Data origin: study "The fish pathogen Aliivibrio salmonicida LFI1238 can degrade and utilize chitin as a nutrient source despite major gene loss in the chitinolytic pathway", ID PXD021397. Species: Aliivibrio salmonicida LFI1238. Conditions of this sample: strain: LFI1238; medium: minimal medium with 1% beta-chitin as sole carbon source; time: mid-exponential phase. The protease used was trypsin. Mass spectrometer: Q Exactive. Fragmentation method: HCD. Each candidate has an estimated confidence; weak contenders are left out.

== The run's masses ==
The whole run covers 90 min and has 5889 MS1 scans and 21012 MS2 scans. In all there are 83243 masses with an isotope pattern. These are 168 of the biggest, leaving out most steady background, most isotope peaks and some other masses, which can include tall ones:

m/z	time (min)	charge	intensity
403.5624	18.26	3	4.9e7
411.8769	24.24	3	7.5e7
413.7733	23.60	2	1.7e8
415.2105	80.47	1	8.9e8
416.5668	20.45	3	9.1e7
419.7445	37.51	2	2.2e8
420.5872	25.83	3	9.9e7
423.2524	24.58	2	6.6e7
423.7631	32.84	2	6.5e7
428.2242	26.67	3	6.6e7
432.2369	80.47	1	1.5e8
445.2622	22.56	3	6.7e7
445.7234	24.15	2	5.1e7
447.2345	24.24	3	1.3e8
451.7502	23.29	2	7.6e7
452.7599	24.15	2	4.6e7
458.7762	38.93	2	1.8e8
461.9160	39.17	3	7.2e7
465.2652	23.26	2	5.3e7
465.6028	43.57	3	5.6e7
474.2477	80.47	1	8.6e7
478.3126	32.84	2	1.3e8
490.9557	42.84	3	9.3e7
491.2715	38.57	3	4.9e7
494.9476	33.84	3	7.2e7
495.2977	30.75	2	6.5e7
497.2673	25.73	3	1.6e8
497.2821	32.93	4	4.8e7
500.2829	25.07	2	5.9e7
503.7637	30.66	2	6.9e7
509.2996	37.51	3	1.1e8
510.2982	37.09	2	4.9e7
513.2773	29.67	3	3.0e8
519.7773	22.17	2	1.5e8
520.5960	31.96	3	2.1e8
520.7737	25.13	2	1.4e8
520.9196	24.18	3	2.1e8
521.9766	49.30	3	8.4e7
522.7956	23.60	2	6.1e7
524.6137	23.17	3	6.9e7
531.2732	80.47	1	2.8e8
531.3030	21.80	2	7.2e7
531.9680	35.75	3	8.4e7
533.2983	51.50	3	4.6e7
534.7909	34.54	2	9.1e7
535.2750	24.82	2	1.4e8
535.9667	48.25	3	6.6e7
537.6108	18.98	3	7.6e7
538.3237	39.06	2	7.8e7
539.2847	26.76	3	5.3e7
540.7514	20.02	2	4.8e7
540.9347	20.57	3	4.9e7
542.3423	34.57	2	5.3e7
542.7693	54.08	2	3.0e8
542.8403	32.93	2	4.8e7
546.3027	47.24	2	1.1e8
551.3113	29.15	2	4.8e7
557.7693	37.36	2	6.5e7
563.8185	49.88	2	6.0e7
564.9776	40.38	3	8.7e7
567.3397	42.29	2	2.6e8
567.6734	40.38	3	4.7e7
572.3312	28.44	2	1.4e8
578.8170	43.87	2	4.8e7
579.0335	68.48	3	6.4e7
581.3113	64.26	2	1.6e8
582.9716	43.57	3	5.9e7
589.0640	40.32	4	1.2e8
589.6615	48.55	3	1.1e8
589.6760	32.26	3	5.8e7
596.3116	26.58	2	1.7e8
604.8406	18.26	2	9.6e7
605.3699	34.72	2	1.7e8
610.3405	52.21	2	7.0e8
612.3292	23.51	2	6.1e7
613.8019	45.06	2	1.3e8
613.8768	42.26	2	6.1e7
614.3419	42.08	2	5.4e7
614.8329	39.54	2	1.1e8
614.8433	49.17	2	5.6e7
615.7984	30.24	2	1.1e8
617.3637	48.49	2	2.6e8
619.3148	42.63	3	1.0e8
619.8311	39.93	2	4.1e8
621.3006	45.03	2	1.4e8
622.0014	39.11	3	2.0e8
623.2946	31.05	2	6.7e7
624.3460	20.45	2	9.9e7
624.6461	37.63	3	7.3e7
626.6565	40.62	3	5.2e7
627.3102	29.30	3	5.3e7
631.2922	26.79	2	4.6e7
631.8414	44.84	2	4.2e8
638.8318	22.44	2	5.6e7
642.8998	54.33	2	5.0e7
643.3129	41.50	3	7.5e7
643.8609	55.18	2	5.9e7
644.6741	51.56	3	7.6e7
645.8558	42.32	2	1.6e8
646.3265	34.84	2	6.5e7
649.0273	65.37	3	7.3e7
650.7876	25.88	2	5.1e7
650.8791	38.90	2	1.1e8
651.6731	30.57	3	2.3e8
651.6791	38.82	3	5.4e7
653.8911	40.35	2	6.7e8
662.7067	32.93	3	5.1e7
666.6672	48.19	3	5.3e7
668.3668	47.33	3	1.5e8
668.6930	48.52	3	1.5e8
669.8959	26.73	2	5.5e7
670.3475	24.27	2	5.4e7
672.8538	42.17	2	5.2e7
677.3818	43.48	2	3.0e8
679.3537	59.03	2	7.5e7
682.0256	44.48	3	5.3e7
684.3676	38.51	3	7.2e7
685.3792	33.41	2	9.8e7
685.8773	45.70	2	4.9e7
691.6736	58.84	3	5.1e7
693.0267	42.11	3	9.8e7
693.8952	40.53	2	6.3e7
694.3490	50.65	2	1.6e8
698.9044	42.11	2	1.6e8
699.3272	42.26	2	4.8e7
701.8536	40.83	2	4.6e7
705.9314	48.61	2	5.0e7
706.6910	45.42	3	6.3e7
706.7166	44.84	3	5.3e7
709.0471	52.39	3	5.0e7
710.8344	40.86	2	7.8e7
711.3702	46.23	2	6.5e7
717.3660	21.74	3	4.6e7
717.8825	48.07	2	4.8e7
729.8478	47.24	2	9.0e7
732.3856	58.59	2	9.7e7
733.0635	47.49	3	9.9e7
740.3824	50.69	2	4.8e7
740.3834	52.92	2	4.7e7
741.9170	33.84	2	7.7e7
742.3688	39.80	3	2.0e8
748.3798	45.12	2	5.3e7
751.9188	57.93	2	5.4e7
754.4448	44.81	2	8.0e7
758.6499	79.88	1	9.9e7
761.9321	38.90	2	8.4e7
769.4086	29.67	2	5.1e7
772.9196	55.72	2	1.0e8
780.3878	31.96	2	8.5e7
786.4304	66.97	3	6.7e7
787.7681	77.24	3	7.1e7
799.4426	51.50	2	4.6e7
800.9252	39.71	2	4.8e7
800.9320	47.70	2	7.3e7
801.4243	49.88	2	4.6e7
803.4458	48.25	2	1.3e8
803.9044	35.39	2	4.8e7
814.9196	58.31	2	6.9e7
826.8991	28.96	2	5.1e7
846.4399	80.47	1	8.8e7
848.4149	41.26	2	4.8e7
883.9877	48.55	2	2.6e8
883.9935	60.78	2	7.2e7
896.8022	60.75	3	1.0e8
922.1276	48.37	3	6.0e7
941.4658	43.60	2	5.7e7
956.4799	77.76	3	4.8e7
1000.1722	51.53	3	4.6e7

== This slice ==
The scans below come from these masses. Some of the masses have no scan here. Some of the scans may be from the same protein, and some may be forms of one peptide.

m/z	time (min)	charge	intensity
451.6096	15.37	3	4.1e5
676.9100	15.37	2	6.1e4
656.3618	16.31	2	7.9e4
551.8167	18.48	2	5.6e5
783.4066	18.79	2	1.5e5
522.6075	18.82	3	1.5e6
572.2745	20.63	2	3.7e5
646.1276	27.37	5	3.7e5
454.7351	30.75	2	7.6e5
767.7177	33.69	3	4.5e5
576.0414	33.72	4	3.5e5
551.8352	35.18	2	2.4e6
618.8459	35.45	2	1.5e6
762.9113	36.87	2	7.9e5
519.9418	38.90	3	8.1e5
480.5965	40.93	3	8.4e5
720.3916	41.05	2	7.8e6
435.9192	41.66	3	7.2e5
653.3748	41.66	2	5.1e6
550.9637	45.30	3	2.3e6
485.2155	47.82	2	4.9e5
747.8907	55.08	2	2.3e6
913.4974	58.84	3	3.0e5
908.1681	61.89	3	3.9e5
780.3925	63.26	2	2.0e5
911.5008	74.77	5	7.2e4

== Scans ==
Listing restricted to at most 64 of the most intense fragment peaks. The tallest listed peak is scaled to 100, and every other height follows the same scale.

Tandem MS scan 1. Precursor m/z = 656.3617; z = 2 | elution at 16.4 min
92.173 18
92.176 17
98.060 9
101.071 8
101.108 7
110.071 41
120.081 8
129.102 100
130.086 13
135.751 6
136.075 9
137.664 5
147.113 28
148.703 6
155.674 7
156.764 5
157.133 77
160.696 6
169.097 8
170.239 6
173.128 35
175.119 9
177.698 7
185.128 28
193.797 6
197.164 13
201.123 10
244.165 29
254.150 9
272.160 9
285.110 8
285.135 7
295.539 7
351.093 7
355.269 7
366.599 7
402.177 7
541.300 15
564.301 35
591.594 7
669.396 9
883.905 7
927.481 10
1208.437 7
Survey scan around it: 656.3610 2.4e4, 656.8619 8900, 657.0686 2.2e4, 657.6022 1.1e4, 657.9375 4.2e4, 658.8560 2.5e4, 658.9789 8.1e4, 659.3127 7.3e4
Ranking:
#1 AISIEEKPEAPK 0.99
Fragment assignments:
y1+	147.113
y2+	244.165
y5+	541.300
y6+	669.396
y8+	927.481
y10++	564.301
b2+	185.128
b3+	272.160
y1-H2O+	129.102
y1-NH3+	130.086
b3-H2O+	254.150
a2+	157.133
imm(K)	101.108

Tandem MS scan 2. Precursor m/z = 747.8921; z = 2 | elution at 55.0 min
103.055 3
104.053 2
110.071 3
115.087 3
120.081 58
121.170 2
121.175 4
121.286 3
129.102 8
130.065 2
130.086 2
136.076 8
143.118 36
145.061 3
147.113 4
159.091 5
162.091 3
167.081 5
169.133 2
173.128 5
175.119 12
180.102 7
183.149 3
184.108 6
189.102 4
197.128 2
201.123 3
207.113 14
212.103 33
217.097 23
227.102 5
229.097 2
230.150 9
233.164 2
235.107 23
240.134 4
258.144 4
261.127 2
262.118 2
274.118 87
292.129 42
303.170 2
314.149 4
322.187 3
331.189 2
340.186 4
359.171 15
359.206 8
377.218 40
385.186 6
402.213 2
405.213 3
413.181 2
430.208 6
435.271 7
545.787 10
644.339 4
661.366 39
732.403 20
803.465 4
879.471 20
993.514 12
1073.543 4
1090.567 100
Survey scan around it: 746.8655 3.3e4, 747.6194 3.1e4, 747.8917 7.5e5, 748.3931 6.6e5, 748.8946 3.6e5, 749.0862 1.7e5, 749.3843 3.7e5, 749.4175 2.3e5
Ranking:
#1 FSGIPNFAPELFR 0.99
Fragment assignments:
y1+	175.119
y2+	322.187
y3+	435.271
y5+	661.366
y6+	732.403
y7+	879.471
y8+	993.514
y9+	1090.567
y9++	545.787
b2+	235.107
b3+	292.129
b4+	405.213
y5-NH3+	644.339
y9-NH3+	1073.543
b2-H2O+	217.097
b3-H2O+	274.118
a2+	207.113
a4+	377.218
internal-SG	145.061
internal-PN-CO	184.108
internal-PN	212.103
internal-PE	227.102
internal-SGI-H2O	240.134
internal-SGI	258.144
internal-NF	262.118
internal-PEL	340.186
internal-PNF	359.171
internal-PNFA	430.208
imm(F)	120.081

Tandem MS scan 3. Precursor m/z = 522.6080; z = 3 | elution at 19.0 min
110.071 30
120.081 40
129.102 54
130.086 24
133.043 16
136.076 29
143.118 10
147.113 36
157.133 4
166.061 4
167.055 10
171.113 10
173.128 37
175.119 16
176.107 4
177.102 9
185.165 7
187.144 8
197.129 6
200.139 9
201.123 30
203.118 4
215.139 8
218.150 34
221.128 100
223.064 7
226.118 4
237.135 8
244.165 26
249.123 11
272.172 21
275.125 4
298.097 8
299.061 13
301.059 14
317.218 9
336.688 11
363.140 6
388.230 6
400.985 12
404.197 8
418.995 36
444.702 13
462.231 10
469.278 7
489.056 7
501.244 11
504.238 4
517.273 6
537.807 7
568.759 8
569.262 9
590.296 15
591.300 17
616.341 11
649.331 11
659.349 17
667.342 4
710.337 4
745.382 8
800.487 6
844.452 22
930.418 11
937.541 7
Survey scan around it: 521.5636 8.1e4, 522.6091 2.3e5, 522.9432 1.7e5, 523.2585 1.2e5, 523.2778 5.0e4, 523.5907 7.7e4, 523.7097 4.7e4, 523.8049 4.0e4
Ranking:
#1 TFNEHHLQEIVAK 0.99
Fragment assignments:
y1+	147.113
y2+	218.150
y3+	317.218
y7+	800.487
y8+	937.541
y8++	469.278
y9++	537.807
y11++	659.349
b2+	249.123
b8++	504.238
b9++	568.759
y1-H2O+	129.102
y1-NH3+	130.086
y2-H2O+	200.139
y2-NH3+	201.123
a2+	221.128
imm(H)	110.071
imm(F)	120.081
b9++ isotope	569.262

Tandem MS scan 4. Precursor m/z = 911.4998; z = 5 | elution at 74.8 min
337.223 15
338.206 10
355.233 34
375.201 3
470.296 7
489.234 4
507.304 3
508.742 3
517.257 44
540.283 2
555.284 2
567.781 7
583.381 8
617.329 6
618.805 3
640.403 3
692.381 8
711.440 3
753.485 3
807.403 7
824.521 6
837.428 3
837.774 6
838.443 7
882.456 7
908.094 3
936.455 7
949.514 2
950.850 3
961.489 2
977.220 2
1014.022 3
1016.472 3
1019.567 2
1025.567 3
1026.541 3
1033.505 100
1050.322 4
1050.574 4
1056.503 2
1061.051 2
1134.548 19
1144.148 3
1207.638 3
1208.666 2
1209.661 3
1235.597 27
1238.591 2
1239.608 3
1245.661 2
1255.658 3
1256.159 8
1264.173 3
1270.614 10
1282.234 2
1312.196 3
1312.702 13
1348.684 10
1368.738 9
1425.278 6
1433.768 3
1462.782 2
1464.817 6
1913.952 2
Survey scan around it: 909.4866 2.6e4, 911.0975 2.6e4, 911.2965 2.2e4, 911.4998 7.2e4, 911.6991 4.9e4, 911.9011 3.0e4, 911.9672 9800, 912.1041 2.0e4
Ranking:
#1 QLLPIYDKPM(ox)VFYPISTLMLAGIKDILIITTPEDNAGFKR selected as M+2 0.80
#2 QLLPIYDKPMVFYPISTLM(ox)LAGIKDILIITTPEDNAGFKR selected as M+2 0.10
The peaks do not settle the modification site.
Fragment assignments (first sequence):
y4+	507.304
y6+	692.381
y7+	807.403
y8+	936.455
y9+	1033.505
y9++	517.257
y10+	1134.548
y10++	567.781
y11+	1235.597
y12+	1348.684
y22++	1208.666
b3+	355.233
y9-NH3+	1016.472
y9-NH3++	508.742
b3-H2O+	337.223
b3-NH3+	338.206
b22-H2O++	1245.661
internal-IKDI	470.296
internal-PIYD	489.234
internal-PIYDK	617.329

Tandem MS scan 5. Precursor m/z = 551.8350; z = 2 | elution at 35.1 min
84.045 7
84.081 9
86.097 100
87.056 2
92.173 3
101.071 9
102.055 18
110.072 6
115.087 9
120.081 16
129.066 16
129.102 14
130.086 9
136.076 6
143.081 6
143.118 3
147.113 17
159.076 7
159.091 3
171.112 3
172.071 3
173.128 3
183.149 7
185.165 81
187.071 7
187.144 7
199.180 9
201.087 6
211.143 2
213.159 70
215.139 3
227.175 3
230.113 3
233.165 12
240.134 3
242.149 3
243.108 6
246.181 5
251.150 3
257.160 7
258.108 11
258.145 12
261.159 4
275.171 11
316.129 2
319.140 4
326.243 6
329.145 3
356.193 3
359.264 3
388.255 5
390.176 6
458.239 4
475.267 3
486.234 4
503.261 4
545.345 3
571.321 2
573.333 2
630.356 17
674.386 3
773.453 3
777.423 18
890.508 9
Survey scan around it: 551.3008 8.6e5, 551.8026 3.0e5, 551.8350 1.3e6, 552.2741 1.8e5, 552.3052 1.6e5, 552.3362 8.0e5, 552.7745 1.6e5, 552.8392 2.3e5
Ranking:
#1 VLLFGNAIQK 0.99
Fragment assignments:
y1+	147.113
y2+	275.171
y3+	388.255
y5+	573.333
y6+	630.356
y7+	777.423
y8+	890.508
b2+	213.159
b3+	326.243
y1-H2O+	129.102
y1-NH3+	130.086
y2-H2O+	257.160
y2-NH3+	258.145
a2+	185.165
internal-GN	172.071
internal-LL-CO	199.180
internal-LL	227.175
internal-LF-CO	233.165
internal-IQ	242.149
internal-GNA	243.108
internal-LF	261.159
internal-FGN	319.140
internal-GNAI	356.193
internal-FGNA	390.176
imm(Q-NH3)	84.045
imm(K-NH3)	84.081
imm(L/I)	86.097
imm(N)	87.056
imm(Q)	101.071
imm(F)	120.081

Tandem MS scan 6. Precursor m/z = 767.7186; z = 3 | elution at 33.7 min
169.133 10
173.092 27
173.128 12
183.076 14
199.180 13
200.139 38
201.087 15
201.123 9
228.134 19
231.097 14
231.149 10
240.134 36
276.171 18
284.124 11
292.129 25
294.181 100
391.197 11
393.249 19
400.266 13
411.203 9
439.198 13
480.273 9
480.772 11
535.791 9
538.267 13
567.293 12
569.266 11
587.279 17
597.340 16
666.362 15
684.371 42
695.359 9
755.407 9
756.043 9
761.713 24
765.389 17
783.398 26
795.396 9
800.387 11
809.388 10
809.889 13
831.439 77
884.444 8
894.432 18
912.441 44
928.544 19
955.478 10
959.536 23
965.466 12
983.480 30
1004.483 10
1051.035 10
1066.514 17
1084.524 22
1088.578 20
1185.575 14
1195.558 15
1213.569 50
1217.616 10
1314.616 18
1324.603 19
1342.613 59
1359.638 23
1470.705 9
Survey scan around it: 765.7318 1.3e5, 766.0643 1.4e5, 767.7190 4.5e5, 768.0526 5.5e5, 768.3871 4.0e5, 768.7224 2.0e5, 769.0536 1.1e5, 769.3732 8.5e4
Ranking:
#1 EATERPVEATEEKFSGFVFK 0.99
Fragment assignments:
y2+	294.181
y3+	393.249
y5+	597.340
y6+	684.371
y7+	831.439
y8+	959.536
y8++	480.273
y9+	1088.578
y10+	1217.616
y12++	695.359
y18++	1051.035
b2+	201.087
b5+	587.279
b7+	783.398
b8+	912.441
b9+	983.480
b10+	1084.524
b11+	1213.569
b12+	1342.613
b13+	1470.705
b14++	809.388
b18++	1004.483
y2-H2O+	276.171
y6-H2O+	666.362
y9-H2O++	535.791
b2-H2O+	183.076
b3-H2O+	284.124
b5-H2O+	569.266
b7-H2O+	765.389
b8-H2O+	894.432
b9-H2O+	965.466
b10-H2O+	1066.514
b11-H2O+	1195.558
b12-H2O+	1324.603
b14-H2O++	800.387
a2+	173.092
a7+	755.407
a8+	884.444
a9+	955.478
a11+	1185.575
a12+	1314.616
precursor-H2O+++	761.713
internal-TE	231.097
internal-FSG	292.129
internal-SGFV	391.197
internal-FSGF	439.198
y8++ isotope	480.772
b14++ isotope	809.889

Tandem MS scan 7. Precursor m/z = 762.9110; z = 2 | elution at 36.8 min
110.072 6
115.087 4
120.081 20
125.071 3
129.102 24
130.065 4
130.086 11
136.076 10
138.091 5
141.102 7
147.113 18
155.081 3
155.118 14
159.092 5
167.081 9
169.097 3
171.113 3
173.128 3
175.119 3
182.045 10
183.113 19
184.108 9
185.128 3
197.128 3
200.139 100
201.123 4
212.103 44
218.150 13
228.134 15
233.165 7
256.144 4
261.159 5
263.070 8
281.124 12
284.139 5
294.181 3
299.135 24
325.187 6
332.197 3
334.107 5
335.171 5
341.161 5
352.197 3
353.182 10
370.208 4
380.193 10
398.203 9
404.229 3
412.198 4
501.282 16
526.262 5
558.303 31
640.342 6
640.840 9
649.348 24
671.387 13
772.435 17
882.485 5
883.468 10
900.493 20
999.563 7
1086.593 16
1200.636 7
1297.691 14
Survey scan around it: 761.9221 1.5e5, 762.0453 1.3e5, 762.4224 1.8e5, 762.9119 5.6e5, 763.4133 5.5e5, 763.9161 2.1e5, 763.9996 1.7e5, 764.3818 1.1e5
Ranking:
#1 NLPNSVQTLGPWAK 0.99
Fragment assignments:
y1+	147.113
y2+	218.150
y3+	404.229
y4+	501.282
y5+	558.303
y6+	671.387
y7+	772.435
y8+	900.493
y9+	999.563
y10+	1086.593
y11+	1200.636
y12+	1297.691
y12++	649.348
b2+	228.134
b3+	325.187
b5+	526.262
y1-H2O+	129.102
y1-NH3+	130.086
y2-NH3+	201.123
y8-H2O+	882.485
y8-NH3+	883.468
y12-H2O++	640.342
y12-NH3++	640.840
a2+	200.139
internal-GP	155.081
internal-LG	171.113
internal-PN-CO	184.108
internal-PN	212.103
internal-PW-CO	256.144
internal-PNS-H2O	281.124
internal-PW	284.139
internal-PNS	299.135
internal-GPW	341.161
internal-PNSV	398.203
internal-GPWA	412.198
imm(W)	159.092

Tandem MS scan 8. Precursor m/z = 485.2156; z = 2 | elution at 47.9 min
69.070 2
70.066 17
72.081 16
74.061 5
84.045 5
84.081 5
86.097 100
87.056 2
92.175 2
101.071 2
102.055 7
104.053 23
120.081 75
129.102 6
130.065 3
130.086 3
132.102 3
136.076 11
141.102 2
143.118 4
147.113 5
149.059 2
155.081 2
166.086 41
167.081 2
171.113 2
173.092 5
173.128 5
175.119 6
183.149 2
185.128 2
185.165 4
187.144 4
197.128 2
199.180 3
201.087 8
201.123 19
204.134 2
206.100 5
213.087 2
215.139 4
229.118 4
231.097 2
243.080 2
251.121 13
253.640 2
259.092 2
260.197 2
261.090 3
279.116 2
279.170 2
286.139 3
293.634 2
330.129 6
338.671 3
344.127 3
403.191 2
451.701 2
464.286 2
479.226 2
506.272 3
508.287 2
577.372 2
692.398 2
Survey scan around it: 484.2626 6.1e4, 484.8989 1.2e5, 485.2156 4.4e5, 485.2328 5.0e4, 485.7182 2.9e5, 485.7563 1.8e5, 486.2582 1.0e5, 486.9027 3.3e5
Ranking:
#1 AEEMETLF 0.85
#2 something unlisted 0.15
Fragment assignments:
y1+	166.086
y2+	279.170
b2+	201.087
b3+	330.129
a2+	173.092
internal-TL-CO	187.144
internal-TL-H2O	197.128
internal-ET-H2O	213.087
internal-TL	215.139
internal-ET	231.097
internal-EM-H2O	243.080
internal-EE	259.092
internal-EM	261.090
imm(T)	74.061
imm(E-H2O)	84.045
imm(L/I)	86.097
imm(E)	102.055
imm(M)	104.053
imm(F)	120.081

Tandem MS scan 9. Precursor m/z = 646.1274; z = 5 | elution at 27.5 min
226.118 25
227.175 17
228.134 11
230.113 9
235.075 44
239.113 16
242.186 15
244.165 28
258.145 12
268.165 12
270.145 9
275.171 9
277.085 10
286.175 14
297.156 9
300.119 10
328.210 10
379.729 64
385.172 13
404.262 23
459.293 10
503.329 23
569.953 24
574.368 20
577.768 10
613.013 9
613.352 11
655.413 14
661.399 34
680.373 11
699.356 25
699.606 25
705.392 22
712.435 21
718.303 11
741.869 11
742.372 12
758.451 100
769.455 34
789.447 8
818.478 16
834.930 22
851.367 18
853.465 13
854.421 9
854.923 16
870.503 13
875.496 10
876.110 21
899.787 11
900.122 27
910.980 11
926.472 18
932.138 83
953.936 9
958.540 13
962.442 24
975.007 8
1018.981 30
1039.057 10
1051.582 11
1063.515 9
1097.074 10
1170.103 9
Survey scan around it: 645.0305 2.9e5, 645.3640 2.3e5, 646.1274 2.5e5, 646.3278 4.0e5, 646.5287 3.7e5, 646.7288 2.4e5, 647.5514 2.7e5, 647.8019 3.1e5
Ranking: unassigned

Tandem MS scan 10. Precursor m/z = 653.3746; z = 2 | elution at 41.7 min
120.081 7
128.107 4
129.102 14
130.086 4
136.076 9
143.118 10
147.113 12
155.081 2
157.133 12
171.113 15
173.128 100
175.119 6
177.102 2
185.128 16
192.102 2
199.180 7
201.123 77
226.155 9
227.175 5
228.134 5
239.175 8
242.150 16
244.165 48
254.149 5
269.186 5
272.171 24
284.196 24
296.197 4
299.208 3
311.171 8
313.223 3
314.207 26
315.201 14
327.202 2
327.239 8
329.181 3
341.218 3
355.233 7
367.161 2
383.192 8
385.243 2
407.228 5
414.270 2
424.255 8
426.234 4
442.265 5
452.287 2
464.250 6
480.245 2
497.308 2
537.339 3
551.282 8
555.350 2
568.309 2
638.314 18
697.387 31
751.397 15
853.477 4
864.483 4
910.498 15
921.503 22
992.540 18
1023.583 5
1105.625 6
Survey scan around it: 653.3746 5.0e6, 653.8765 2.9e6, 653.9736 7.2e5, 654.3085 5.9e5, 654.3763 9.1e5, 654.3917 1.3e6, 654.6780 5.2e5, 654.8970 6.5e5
Ranking:
#1 SIIAGLISSGYPK 0.99
Fragment assignments:
y1+	147.113
y2+	244.165
y3+	407.228
y4+	464.250
y5+	551.282
y6+	638.314
y7+	751.397
y8+	864.483
y9+	921.503
y10+	992.540
y11+	1105.625
b2+	201.123
b3+	314.207
b4+	385.243
b5+	442.265
b6+	555.350
y1-H2O+	129.102
y1-NH3+	130.086
y2-H2O+	226.155
b3-H2O+	296.197
b5-H2O+	424.255
b6-H2O+	537.339
a2+	173.128
a5+	414.270
internal-IA-CO	157.133
internal-IA	185.128
internal-II-CO	199.180
internal-II	227.175
internal-IAG	242.150
internal-IIAG	355.233
imm(Y)	136.076
Looks chimeric with: GLLLGGVPGVEPAK (2+, m/z 653.89): b2+ 171.113, b3+ 284.196, y3+ 315.201, y7+ 697.387, y9+ 853.477, y10+ 910.498, y11+ 1023.583

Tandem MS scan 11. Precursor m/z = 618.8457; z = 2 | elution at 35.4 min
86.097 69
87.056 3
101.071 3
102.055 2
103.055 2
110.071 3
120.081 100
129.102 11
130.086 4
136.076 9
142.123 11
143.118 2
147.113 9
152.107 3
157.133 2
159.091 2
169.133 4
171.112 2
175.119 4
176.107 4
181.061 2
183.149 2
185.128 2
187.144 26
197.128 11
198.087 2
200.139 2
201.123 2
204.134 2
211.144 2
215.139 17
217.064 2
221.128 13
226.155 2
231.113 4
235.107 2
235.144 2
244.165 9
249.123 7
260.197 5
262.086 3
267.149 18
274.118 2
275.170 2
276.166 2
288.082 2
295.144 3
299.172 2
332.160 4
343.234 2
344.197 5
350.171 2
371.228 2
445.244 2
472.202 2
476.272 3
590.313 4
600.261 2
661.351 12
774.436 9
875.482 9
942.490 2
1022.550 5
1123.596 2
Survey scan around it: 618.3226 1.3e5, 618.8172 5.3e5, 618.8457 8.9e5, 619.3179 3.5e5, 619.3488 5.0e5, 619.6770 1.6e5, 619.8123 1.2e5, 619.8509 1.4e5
Ranking:
#1 ITFTLANSELK 0.99
Fragment assignments:
y1+	147.113
y2+	260.197
y4+	476.272
y5+	590.313
y6+	661.351
y7+	774.436
y8+	875.482
y9+	1022.550
y10+	1123.596
b2+	215.139
y1-H2O+	129.102
y1-NH3+	130.086
y3-H2O+	371.228
b2-H2O+	197.128
b3-H2O+	344.197
b4-H2O+	445.244
a2+	187.144
internal-LA-CO	157.133
internal-LA	185.128
internal-TF-CO	221.128
internal-TF-H2O	231.113
internal-TF	249.123
internal-LAN	299.172
internal-TFT-H2O	332.160
internal-TFT	350.171
imm(L/I)	86.097
imm(N)	87.056
imm(E)	102.055
imm(F)	120.081

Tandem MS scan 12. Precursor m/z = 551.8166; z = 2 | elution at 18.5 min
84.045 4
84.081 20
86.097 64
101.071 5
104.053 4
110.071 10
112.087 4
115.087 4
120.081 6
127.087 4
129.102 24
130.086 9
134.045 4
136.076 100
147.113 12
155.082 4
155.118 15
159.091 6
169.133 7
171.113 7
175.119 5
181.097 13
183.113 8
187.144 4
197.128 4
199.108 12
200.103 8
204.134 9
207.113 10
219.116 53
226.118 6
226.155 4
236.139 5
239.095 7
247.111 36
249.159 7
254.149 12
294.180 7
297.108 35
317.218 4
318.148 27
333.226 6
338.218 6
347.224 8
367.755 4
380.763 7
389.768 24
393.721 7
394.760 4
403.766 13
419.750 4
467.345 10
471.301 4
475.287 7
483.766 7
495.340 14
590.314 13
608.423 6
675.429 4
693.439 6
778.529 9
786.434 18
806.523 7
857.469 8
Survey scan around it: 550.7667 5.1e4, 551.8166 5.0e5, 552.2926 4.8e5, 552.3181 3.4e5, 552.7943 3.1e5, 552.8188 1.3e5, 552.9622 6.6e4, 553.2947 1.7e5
Ranking:
#1 RKPIPTIYD 0.99
Fragment assignments:
y1+	134.045
y2+	297.108
b4+	495.340
b6+	693.439
b6++	347.224
b7+	806.523
b7++	403.766
b6-H2O+	675.429
b6-H2O++	338.218
b7-H2O++	394.760
a4+	467.345
a7+	778.529
imm(K-NH3)	84.081
imm(L/I)	86.097
imm(R-NH3)	112.087
imm(Y)	136.076

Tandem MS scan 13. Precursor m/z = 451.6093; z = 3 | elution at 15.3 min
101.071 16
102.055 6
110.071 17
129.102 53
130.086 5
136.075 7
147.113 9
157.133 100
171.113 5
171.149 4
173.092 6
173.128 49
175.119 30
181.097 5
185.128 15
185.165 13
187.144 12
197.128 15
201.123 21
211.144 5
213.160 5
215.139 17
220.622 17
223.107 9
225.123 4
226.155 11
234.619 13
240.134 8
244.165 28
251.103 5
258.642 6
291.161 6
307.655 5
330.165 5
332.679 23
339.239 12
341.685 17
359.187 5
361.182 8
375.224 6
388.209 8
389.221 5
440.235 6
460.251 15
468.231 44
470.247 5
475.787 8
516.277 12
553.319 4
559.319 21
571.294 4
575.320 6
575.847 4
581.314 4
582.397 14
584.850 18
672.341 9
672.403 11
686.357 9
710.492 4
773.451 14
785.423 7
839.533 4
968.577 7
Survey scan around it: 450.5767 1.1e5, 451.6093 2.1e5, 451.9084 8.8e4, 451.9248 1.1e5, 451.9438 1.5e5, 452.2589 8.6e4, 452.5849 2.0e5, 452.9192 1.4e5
Ranking:
#1 AISIEEKPLKPK 0.99
Fragment assignments:
y1+	147.113
y2+	244.165
y5+	582.397
y6+	710.492
y7+	839.533
y8+	968.577
y10++	584.850
b2+	185.128
y1-H2O+	129.102
y1-NH3+	130.086
y2-H2O+	226.155
y8-H2O++	475.787
y10-H2O++	575.847
a2+	157.133
internal-SIE	330.165
internal-KPL	339.239
imm(E)	102.055

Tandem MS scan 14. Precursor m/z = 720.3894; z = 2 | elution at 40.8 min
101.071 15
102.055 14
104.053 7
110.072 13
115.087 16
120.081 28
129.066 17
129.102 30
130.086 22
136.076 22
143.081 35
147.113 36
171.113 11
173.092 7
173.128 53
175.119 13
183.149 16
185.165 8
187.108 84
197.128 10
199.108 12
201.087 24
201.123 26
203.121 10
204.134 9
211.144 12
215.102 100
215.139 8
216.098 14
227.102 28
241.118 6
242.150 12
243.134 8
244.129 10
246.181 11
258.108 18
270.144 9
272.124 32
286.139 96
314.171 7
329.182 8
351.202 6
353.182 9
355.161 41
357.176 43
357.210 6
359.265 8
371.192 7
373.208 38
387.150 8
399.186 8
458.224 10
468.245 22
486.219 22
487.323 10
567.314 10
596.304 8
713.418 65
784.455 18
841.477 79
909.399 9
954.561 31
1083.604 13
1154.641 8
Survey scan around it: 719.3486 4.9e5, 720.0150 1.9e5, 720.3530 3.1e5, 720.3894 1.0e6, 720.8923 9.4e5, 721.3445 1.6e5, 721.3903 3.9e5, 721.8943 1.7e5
Ranking:
#1 DVAAELGAPEQLVK 0.99
Fragment assignments:
y1+	147.113
y2+	246.181
y3+	359.265
y4+	487.323
y6+	713.418
y7+	784.455
y8+	841.477
y9+	954.561
y10+	1083.604
y11+	1154.641
b2+	215.102
b3+	286.139
b4+	357.176
b5+	486.219
y1-H2O+	129.102
y1-NH3+	130.086
a2+	187.108
a4+	329.182
a5+	458.224
internal-AA-CO	115.087
internal-GA	129.066
internal-AA	143.081
internal-VA	171.113
internal-AE-CO	173.092
internal-PE-CO	199.108
internal-AE	201.087
internal-EL-CO	215.139
internal-PE	227.102
internal-QL	242.150
internal-EL	243.134
internal-EQ	258.108
internal-AAE	272.124
internal-AEL	314.171
internal-EQL-H2O	353.182
internal-PEQ	355.161
internal-EQL	371.192
internal-PEQL	468.245
internal-PEQLV	567.314
imm(Q)	101.071
imm(E)	102.055

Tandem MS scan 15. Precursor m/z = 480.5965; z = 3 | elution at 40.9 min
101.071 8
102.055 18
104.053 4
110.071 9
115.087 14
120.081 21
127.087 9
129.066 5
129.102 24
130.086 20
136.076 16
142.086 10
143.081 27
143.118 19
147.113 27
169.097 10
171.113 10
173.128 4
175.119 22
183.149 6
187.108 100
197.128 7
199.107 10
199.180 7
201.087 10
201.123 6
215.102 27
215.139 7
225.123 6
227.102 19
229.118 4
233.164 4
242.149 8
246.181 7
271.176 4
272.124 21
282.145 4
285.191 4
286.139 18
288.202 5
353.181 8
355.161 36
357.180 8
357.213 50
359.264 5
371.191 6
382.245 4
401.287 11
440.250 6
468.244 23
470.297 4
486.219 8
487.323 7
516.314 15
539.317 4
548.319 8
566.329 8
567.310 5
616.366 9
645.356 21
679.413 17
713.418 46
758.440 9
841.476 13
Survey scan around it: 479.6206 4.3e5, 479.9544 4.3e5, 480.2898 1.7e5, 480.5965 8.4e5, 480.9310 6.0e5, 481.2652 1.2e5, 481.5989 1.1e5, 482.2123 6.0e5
Same neutral mass as scan 14, at another charge and at about the same time. The peaks in common include scan 14's b4+, b5+, y1+, y2+, y3+, y4+, y6+ and y8+.
Ranking:
#1 DVAAELGAPEQLVK 0.99
Fragment assignments:
y1+	147.113
y2+	246.181
y3+	359.264
y4+	487.323
y5+	616.366
y6+	713.418
y6++	357.213
y8+	841.476
b2+	215.102
b3+	286.139
b4+	357.180
b5+	486.219
y1-H2O+	129.102
y1-NH3+	130.086
y4-NH3+	470.297
a2+	187.108
internal-VAA	242.149
internal-AAE	272.124
internal-EQL-H2O	353.181
internal-PEQ	355.161
internal-EQL	371.191
internal-PEQL	468.244
internal-PEQLV	567.310
imm(Q)	101.071
imm(E)	102.055
Looks chimeric with: KGVPPSLIEDILR (3+, m/z 479.62): y1+ 175.119, b3+ 285.191, y2+ 288.202, b4+ 382.245, y3+ 401.287, y4+ 516.314, b6+ 566.329, y5+ 645.356, b7+ 679.413, y6+ 758.440

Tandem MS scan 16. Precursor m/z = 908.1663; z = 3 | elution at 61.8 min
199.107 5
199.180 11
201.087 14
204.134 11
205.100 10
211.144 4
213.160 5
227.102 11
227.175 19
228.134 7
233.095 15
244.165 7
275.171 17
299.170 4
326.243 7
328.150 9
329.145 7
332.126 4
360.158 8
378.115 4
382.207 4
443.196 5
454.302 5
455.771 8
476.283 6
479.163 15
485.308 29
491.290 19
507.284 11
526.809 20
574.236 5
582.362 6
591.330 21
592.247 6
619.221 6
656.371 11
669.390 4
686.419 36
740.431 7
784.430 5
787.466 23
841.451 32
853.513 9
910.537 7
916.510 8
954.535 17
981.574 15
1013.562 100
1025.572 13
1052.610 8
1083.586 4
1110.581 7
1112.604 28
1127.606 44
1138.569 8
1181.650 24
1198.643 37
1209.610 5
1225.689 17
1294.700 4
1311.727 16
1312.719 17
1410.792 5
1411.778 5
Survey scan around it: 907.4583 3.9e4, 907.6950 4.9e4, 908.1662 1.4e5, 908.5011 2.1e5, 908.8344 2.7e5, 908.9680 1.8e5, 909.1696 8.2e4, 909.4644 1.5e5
Ranking:
#1 LLVQQSALGAAEMVIANPETPLSTLR 0.99
Fragment assignments:
y4+	476.283
y6+	686.419
y7+	787.466
y8+	916.510
y9+	1013.562
y9++	507.284
y10+	1127.606
y11+	1198.643
y12+	1311.727
y12++	656.371
y13+	1410.792
b2+	227.175
b3+	326.243
b4+	454.302
b5+	582.362
b6+	669.390
b7+	740.431
b8+	853.513
b9+	910.537
b10+	981.574
b11+	1052.610
b12+	1181.650
y10-NH3+	1110.581
a2+	199.180
internal-TP	199.107
internal-AE	201.087
internal-PL	211.144
internal-LV	213.160
internal-PE	227.102
internal-VQ	228.134
internal-IAN	299.170
internal-PET	328.150
internal-GAAE	329.145
internal-AEM	332.126
internal-EMV	360.158
y12+ isotope	1312.719

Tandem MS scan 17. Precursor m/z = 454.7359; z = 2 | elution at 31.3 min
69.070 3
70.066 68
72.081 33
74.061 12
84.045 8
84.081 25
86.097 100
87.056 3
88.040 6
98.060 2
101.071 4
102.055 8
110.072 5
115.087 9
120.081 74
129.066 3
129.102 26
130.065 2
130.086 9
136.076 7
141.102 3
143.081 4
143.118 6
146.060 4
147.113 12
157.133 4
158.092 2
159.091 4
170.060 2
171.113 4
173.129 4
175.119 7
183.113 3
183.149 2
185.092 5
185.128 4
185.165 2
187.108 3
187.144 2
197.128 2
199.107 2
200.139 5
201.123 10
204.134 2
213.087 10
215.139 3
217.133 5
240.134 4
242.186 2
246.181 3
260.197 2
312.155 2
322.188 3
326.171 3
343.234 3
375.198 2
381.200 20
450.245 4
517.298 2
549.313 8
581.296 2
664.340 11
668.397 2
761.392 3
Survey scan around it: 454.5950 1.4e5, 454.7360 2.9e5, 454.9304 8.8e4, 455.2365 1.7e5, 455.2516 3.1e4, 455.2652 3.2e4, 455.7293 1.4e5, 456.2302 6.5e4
Ranking:
#1 FPDVQFR 0.99
Fragment assignments:
y1+	175.119
y2+	322.188
y3+	450.245
y4+	549.313
y5+	664.340
y6+	761.392
y6++	381.200
y1-NH3+	158.092
a2+	217.133
internal-PDV	312.155
imm(P)	70.066
imm(V)	72.081
imm(Q-NH3)	84.045
imm(D)	88.040
imm(Q)	101.071
imm(F)	120.081

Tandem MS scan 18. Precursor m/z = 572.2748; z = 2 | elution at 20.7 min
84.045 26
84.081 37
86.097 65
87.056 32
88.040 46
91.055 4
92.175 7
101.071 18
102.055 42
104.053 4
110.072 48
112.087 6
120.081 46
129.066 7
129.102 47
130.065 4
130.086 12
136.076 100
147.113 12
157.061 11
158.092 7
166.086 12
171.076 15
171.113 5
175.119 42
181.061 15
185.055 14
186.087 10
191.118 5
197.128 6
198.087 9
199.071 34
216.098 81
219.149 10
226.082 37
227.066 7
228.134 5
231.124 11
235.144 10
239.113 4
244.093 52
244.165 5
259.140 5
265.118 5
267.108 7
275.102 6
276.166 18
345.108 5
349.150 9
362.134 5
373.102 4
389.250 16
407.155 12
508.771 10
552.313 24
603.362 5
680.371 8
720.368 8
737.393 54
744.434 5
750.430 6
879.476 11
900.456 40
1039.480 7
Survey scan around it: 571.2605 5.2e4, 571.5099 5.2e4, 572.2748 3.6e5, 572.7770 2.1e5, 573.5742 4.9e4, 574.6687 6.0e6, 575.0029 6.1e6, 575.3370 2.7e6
Ranking:
#1 NEYGQYLTR 0.99
Fragment assignments:
y1+	175.119
y2+	276.166
y3+	389.250
y4+	552.313
y5+	680.371
y6+	737.393
y7+	900.456
b2+	244.093
b3+	407.155
y1-NH3+	158.092
y2-NH3+	259.140
y6-NH3+	720.368
b2-H2O+	226.082
b2-NH3+	227.066
a1+	87.056
a2+	216.098
internal-GQ	186.087
internal-YGQ	349.150
imm(E-H2O)	84.045
imm(L/I)	86.097
imm(Q)	101.071
imm(E)	102.055
imm(R-NH3)	112.087
imm(Y)	136.076

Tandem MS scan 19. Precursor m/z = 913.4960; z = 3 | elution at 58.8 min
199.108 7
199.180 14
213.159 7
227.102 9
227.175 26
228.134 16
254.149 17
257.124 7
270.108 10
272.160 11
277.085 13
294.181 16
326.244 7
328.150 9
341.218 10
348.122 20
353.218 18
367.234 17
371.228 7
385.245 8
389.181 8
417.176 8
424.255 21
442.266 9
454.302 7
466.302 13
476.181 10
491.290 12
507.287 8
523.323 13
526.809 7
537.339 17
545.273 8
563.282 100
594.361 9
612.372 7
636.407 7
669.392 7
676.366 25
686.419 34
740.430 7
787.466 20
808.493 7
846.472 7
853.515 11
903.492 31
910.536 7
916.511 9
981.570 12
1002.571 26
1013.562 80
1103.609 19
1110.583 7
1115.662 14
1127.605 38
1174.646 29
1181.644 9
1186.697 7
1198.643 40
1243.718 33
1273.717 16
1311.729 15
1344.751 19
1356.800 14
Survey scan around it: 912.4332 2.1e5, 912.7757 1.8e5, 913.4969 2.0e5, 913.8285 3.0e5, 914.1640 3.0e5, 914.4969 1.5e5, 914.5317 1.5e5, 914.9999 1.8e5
Relative to scan 16, this peptide measures about 15.99 Da heavier. Shared peaks include that scan's y6+, y7+, y8+, y9+, y9++, y10+, y11+ and y12+.
Ranking:
#1 LLVQQSALGAAEM(ox)VIANPETPLSTLR 0.99
Fragment assignments:
y6+	686.419
y7+	787.466
y8+	916.511
y9+	1013.562
y9++	507.287
y10+	1127.605
y11+	1198.643
y12+	1311.729
b2+	227.175
b3+	326.244
b4+	454.302
b6+	669.392
b7+	740.430
b8+	853.515
b9+	910.536
b10+	981.570
b12+	1181.644
y10-NH3+	1110.583
a2+	199.180
internal-SAL-H2O	254.149
internal-SAL	272.160
internal-PET	328.150
internal-LVQ	341.218
internal-AEM(ox)	348.122

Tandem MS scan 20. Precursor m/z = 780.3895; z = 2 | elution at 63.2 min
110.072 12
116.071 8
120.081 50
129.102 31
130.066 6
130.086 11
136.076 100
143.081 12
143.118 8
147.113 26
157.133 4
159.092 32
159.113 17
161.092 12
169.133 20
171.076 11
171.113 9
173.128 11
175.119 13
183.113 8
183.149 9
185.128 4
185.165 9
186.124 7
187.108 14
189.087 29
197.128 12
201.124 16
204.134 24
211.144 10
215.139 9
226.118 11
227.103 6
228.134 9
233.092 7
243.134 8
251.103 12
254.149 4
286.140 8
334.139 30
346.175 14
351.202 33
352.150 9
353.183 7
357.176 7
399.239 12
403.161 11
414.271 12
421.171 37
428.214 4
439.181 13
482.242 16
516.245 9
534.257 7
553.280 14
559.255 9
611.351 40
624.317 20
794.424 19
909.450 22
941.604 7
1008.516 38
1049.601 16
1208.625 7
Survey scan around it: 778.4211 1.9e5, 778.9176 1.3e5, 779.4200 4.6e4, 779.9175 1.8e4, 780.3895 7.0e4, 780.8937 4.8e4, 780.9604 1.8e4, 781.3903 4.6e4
Ranking:
#1 STYSIVDGIAAMFGK 0.99
Fragment assignments:
y1+	147.113
y2+	204.134
y3+	351.202
y4+	482.242
y5+	553.280
y6+	624.317
y8+	794.424
y9+	909.450
y10+	1008.516
y12+	1208.625
b2+	189.087
b3+	352.150
b4+	439.181
y1-H2O+	129.102
y1-NH3+	130.086
y2-H2O+	186.124
y2-NH3+	187.108
b2-H2O+	171.076
b3-H2O+	334.139
b4-H2O+	421.171
b5-H2O+	534.257
a2+	161.092
internal-AA	143.081
internal-GI-CO	143.118
internal-IA-CO	157.133
internal-GI	171.113
internal-SI-CO	173.128
internal-SI-H2O	183.113
internal-IA	185.128
internal-SI	201.124
internal-YS-H2O	233.092
internal-YS	251.103
internal-DGI	286.140
internal-DGIA	357.176
imm(F)	120.081
imm(Y)	136.076

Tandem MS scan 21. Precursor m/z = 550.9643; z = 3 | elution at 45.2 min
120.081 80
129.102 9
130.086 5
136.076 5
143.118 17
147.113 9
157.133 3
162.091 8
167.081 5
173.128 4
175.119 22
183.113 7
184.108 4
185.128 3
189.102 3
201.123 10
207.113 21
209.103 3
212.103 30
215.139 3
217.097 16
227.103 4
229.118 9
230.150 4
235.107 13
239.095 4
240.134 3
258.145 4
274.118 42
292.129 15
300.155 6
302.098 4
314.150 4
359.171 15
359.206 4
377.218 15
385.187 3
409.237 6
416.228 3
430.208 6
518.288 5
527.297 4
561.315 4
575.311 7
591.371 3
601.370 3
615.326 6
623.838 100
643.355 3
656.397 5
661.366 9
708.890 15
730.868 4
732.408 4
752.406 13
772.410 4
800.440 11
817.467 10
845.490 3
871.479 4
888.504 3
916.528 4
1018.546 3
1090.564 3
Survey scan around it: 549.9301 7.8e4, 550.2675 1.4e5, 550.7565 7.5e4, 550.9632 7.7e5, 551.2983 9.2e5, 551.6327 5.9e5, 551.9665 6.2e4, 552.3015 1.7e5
Relative to scan 2, the neutral mass is about 156.10 Da heavier. The peaks in common include scan 2's b2+, b3+ and y1+. Shifted by that mass, divided by the ion's charge: scan 2's y3+ to 591.371 (y4+ here), y5+ to 817.467 (y6+ here), y6+ to 888.504 (y7+ here), y9++ to 623.838 (y10++ here).
Ranking:
#1 FSGIPNFAPELFRR 0.99
Fragment assignments:
y1+	175.119
y4+	591.371
y6+	817.467
y6++	409.237
y7+	888.504
y8++	518.288
y9++	575.311
y10++	623.838
y12++	708.890
y13++	752.406
b2+	235.107
b3+	292.129
y6-NH3+	800.440
y7-NH3+	871.479
y8-NH3+	1018.546
y10-NH3++	615.326
b2-H2O+	217.097
b3-H2O+	274.118
a2+	207.113
internal-PN-CO	184.108
internal-PN	212.103
internal-PE	227.103
internal-SGI-H2O	240.134
internal-SGI	258.145
internal-PNF	359.171
internal-PNFA	430.208
internal-PELFR	643.355
imm(F)	120.081

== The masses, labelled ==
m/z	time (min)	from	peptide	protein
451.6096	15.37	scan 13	AISIEEKPLKPK	rmlA
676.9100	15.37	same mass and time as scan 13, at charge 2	AISIEEKPLKPK	rmlA
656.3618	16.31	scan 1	AISIEEKPEAPK	a variant or close relative of rmlA
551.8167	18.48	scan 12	RKPIPTIYD	nadE
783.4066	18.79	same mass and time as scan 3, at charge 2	TFNEHHLQEIVAK	proC
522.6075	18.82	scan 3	TFNEHHLQEIVAK	proC
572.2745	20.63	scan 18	NEYGQYLTR	rmlA
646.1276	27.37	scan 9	unknown	-
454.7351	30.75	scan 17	FPDVQFR	prfC
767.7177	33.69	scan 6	EATERPVEATEEKFSGFVFK	prfC
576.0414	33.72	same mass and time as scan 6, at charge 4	EATERPVEATEEKFSGFVFK	prfC
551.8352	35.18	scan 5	VLLFGNAIQK	prfC
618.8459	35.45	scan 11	ITFTLANSELK	Cell division protein (B6EM45)
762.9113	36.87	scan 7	NLPNSVQTLGPWAK	Cell division protein (B6EM45)
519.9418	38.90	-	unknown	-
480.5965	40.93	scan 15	DVAAELGAPEQLVK	nadE
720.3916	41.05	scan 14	DVAAELGAPEQLVK	nadE
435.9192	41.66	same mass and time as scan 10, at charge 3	SIIAGLISSGYPK	proC
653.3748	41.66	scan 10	SIIAGLISSGYPK	proC
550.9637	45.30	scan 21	FSGIPNFAPELFRR	prfC
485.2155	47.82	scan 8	AEEMETLF	proC
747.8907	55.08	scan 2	FSGIPNFAPELFR	prfC
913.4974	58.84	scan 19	LLVQQSALGAAEM(ox)VIANPETPLSTLR	proC
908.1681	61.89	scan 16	LLVQQSALGAAEMVIANPETPLSTLR	proC
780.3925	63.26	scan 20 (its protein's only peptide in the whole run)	STYSIVDGIAAMFGK	DNA-binding protein (B6EGZ8) (rests on one peptide)
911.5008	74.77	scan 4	QLLPIYDKPM(ox)VFYPISTLMLAGIKDILIITTPEDNAGFKR selected as M+2 (site uncertain)	rmlA

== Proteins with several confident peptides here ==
- Scans 1, 4, 13 and 18: 4 peptides of Glucose-1-phosphate thymidylyltransferase (rmlA, B6EPD6) or of its close relatives.
- Scans 2, 5, 6, 17 and 21: 5 peptides of Peptide chain release factor 3 (prfC, B6ENF7). These scans cover residues 30-39, 280-299, 384-397 and 515-521 of its 526 residues.
- Scans 3, 8, 10, 16 and 19: 4 peptides of Pyrroline-5-carboxylate reductase (proC, B6EMU8). These scans cover residues 17-29, 203-228, 244-256 and 265-272 of its 272 residues.
- Scans 7 and 11: 2 peptides of Cell division protein (VSAL_I2724, B6EM45). These scans cover residues 404-414 and 479-492 of its 505 residues.
- Scans 12, 14 and 15: 2 peptides of NH(3)-dependent NAD(+) synthetase (nadE, B6ERM8). These scans cover residues 200-213 and 268-276 of its 276 residues.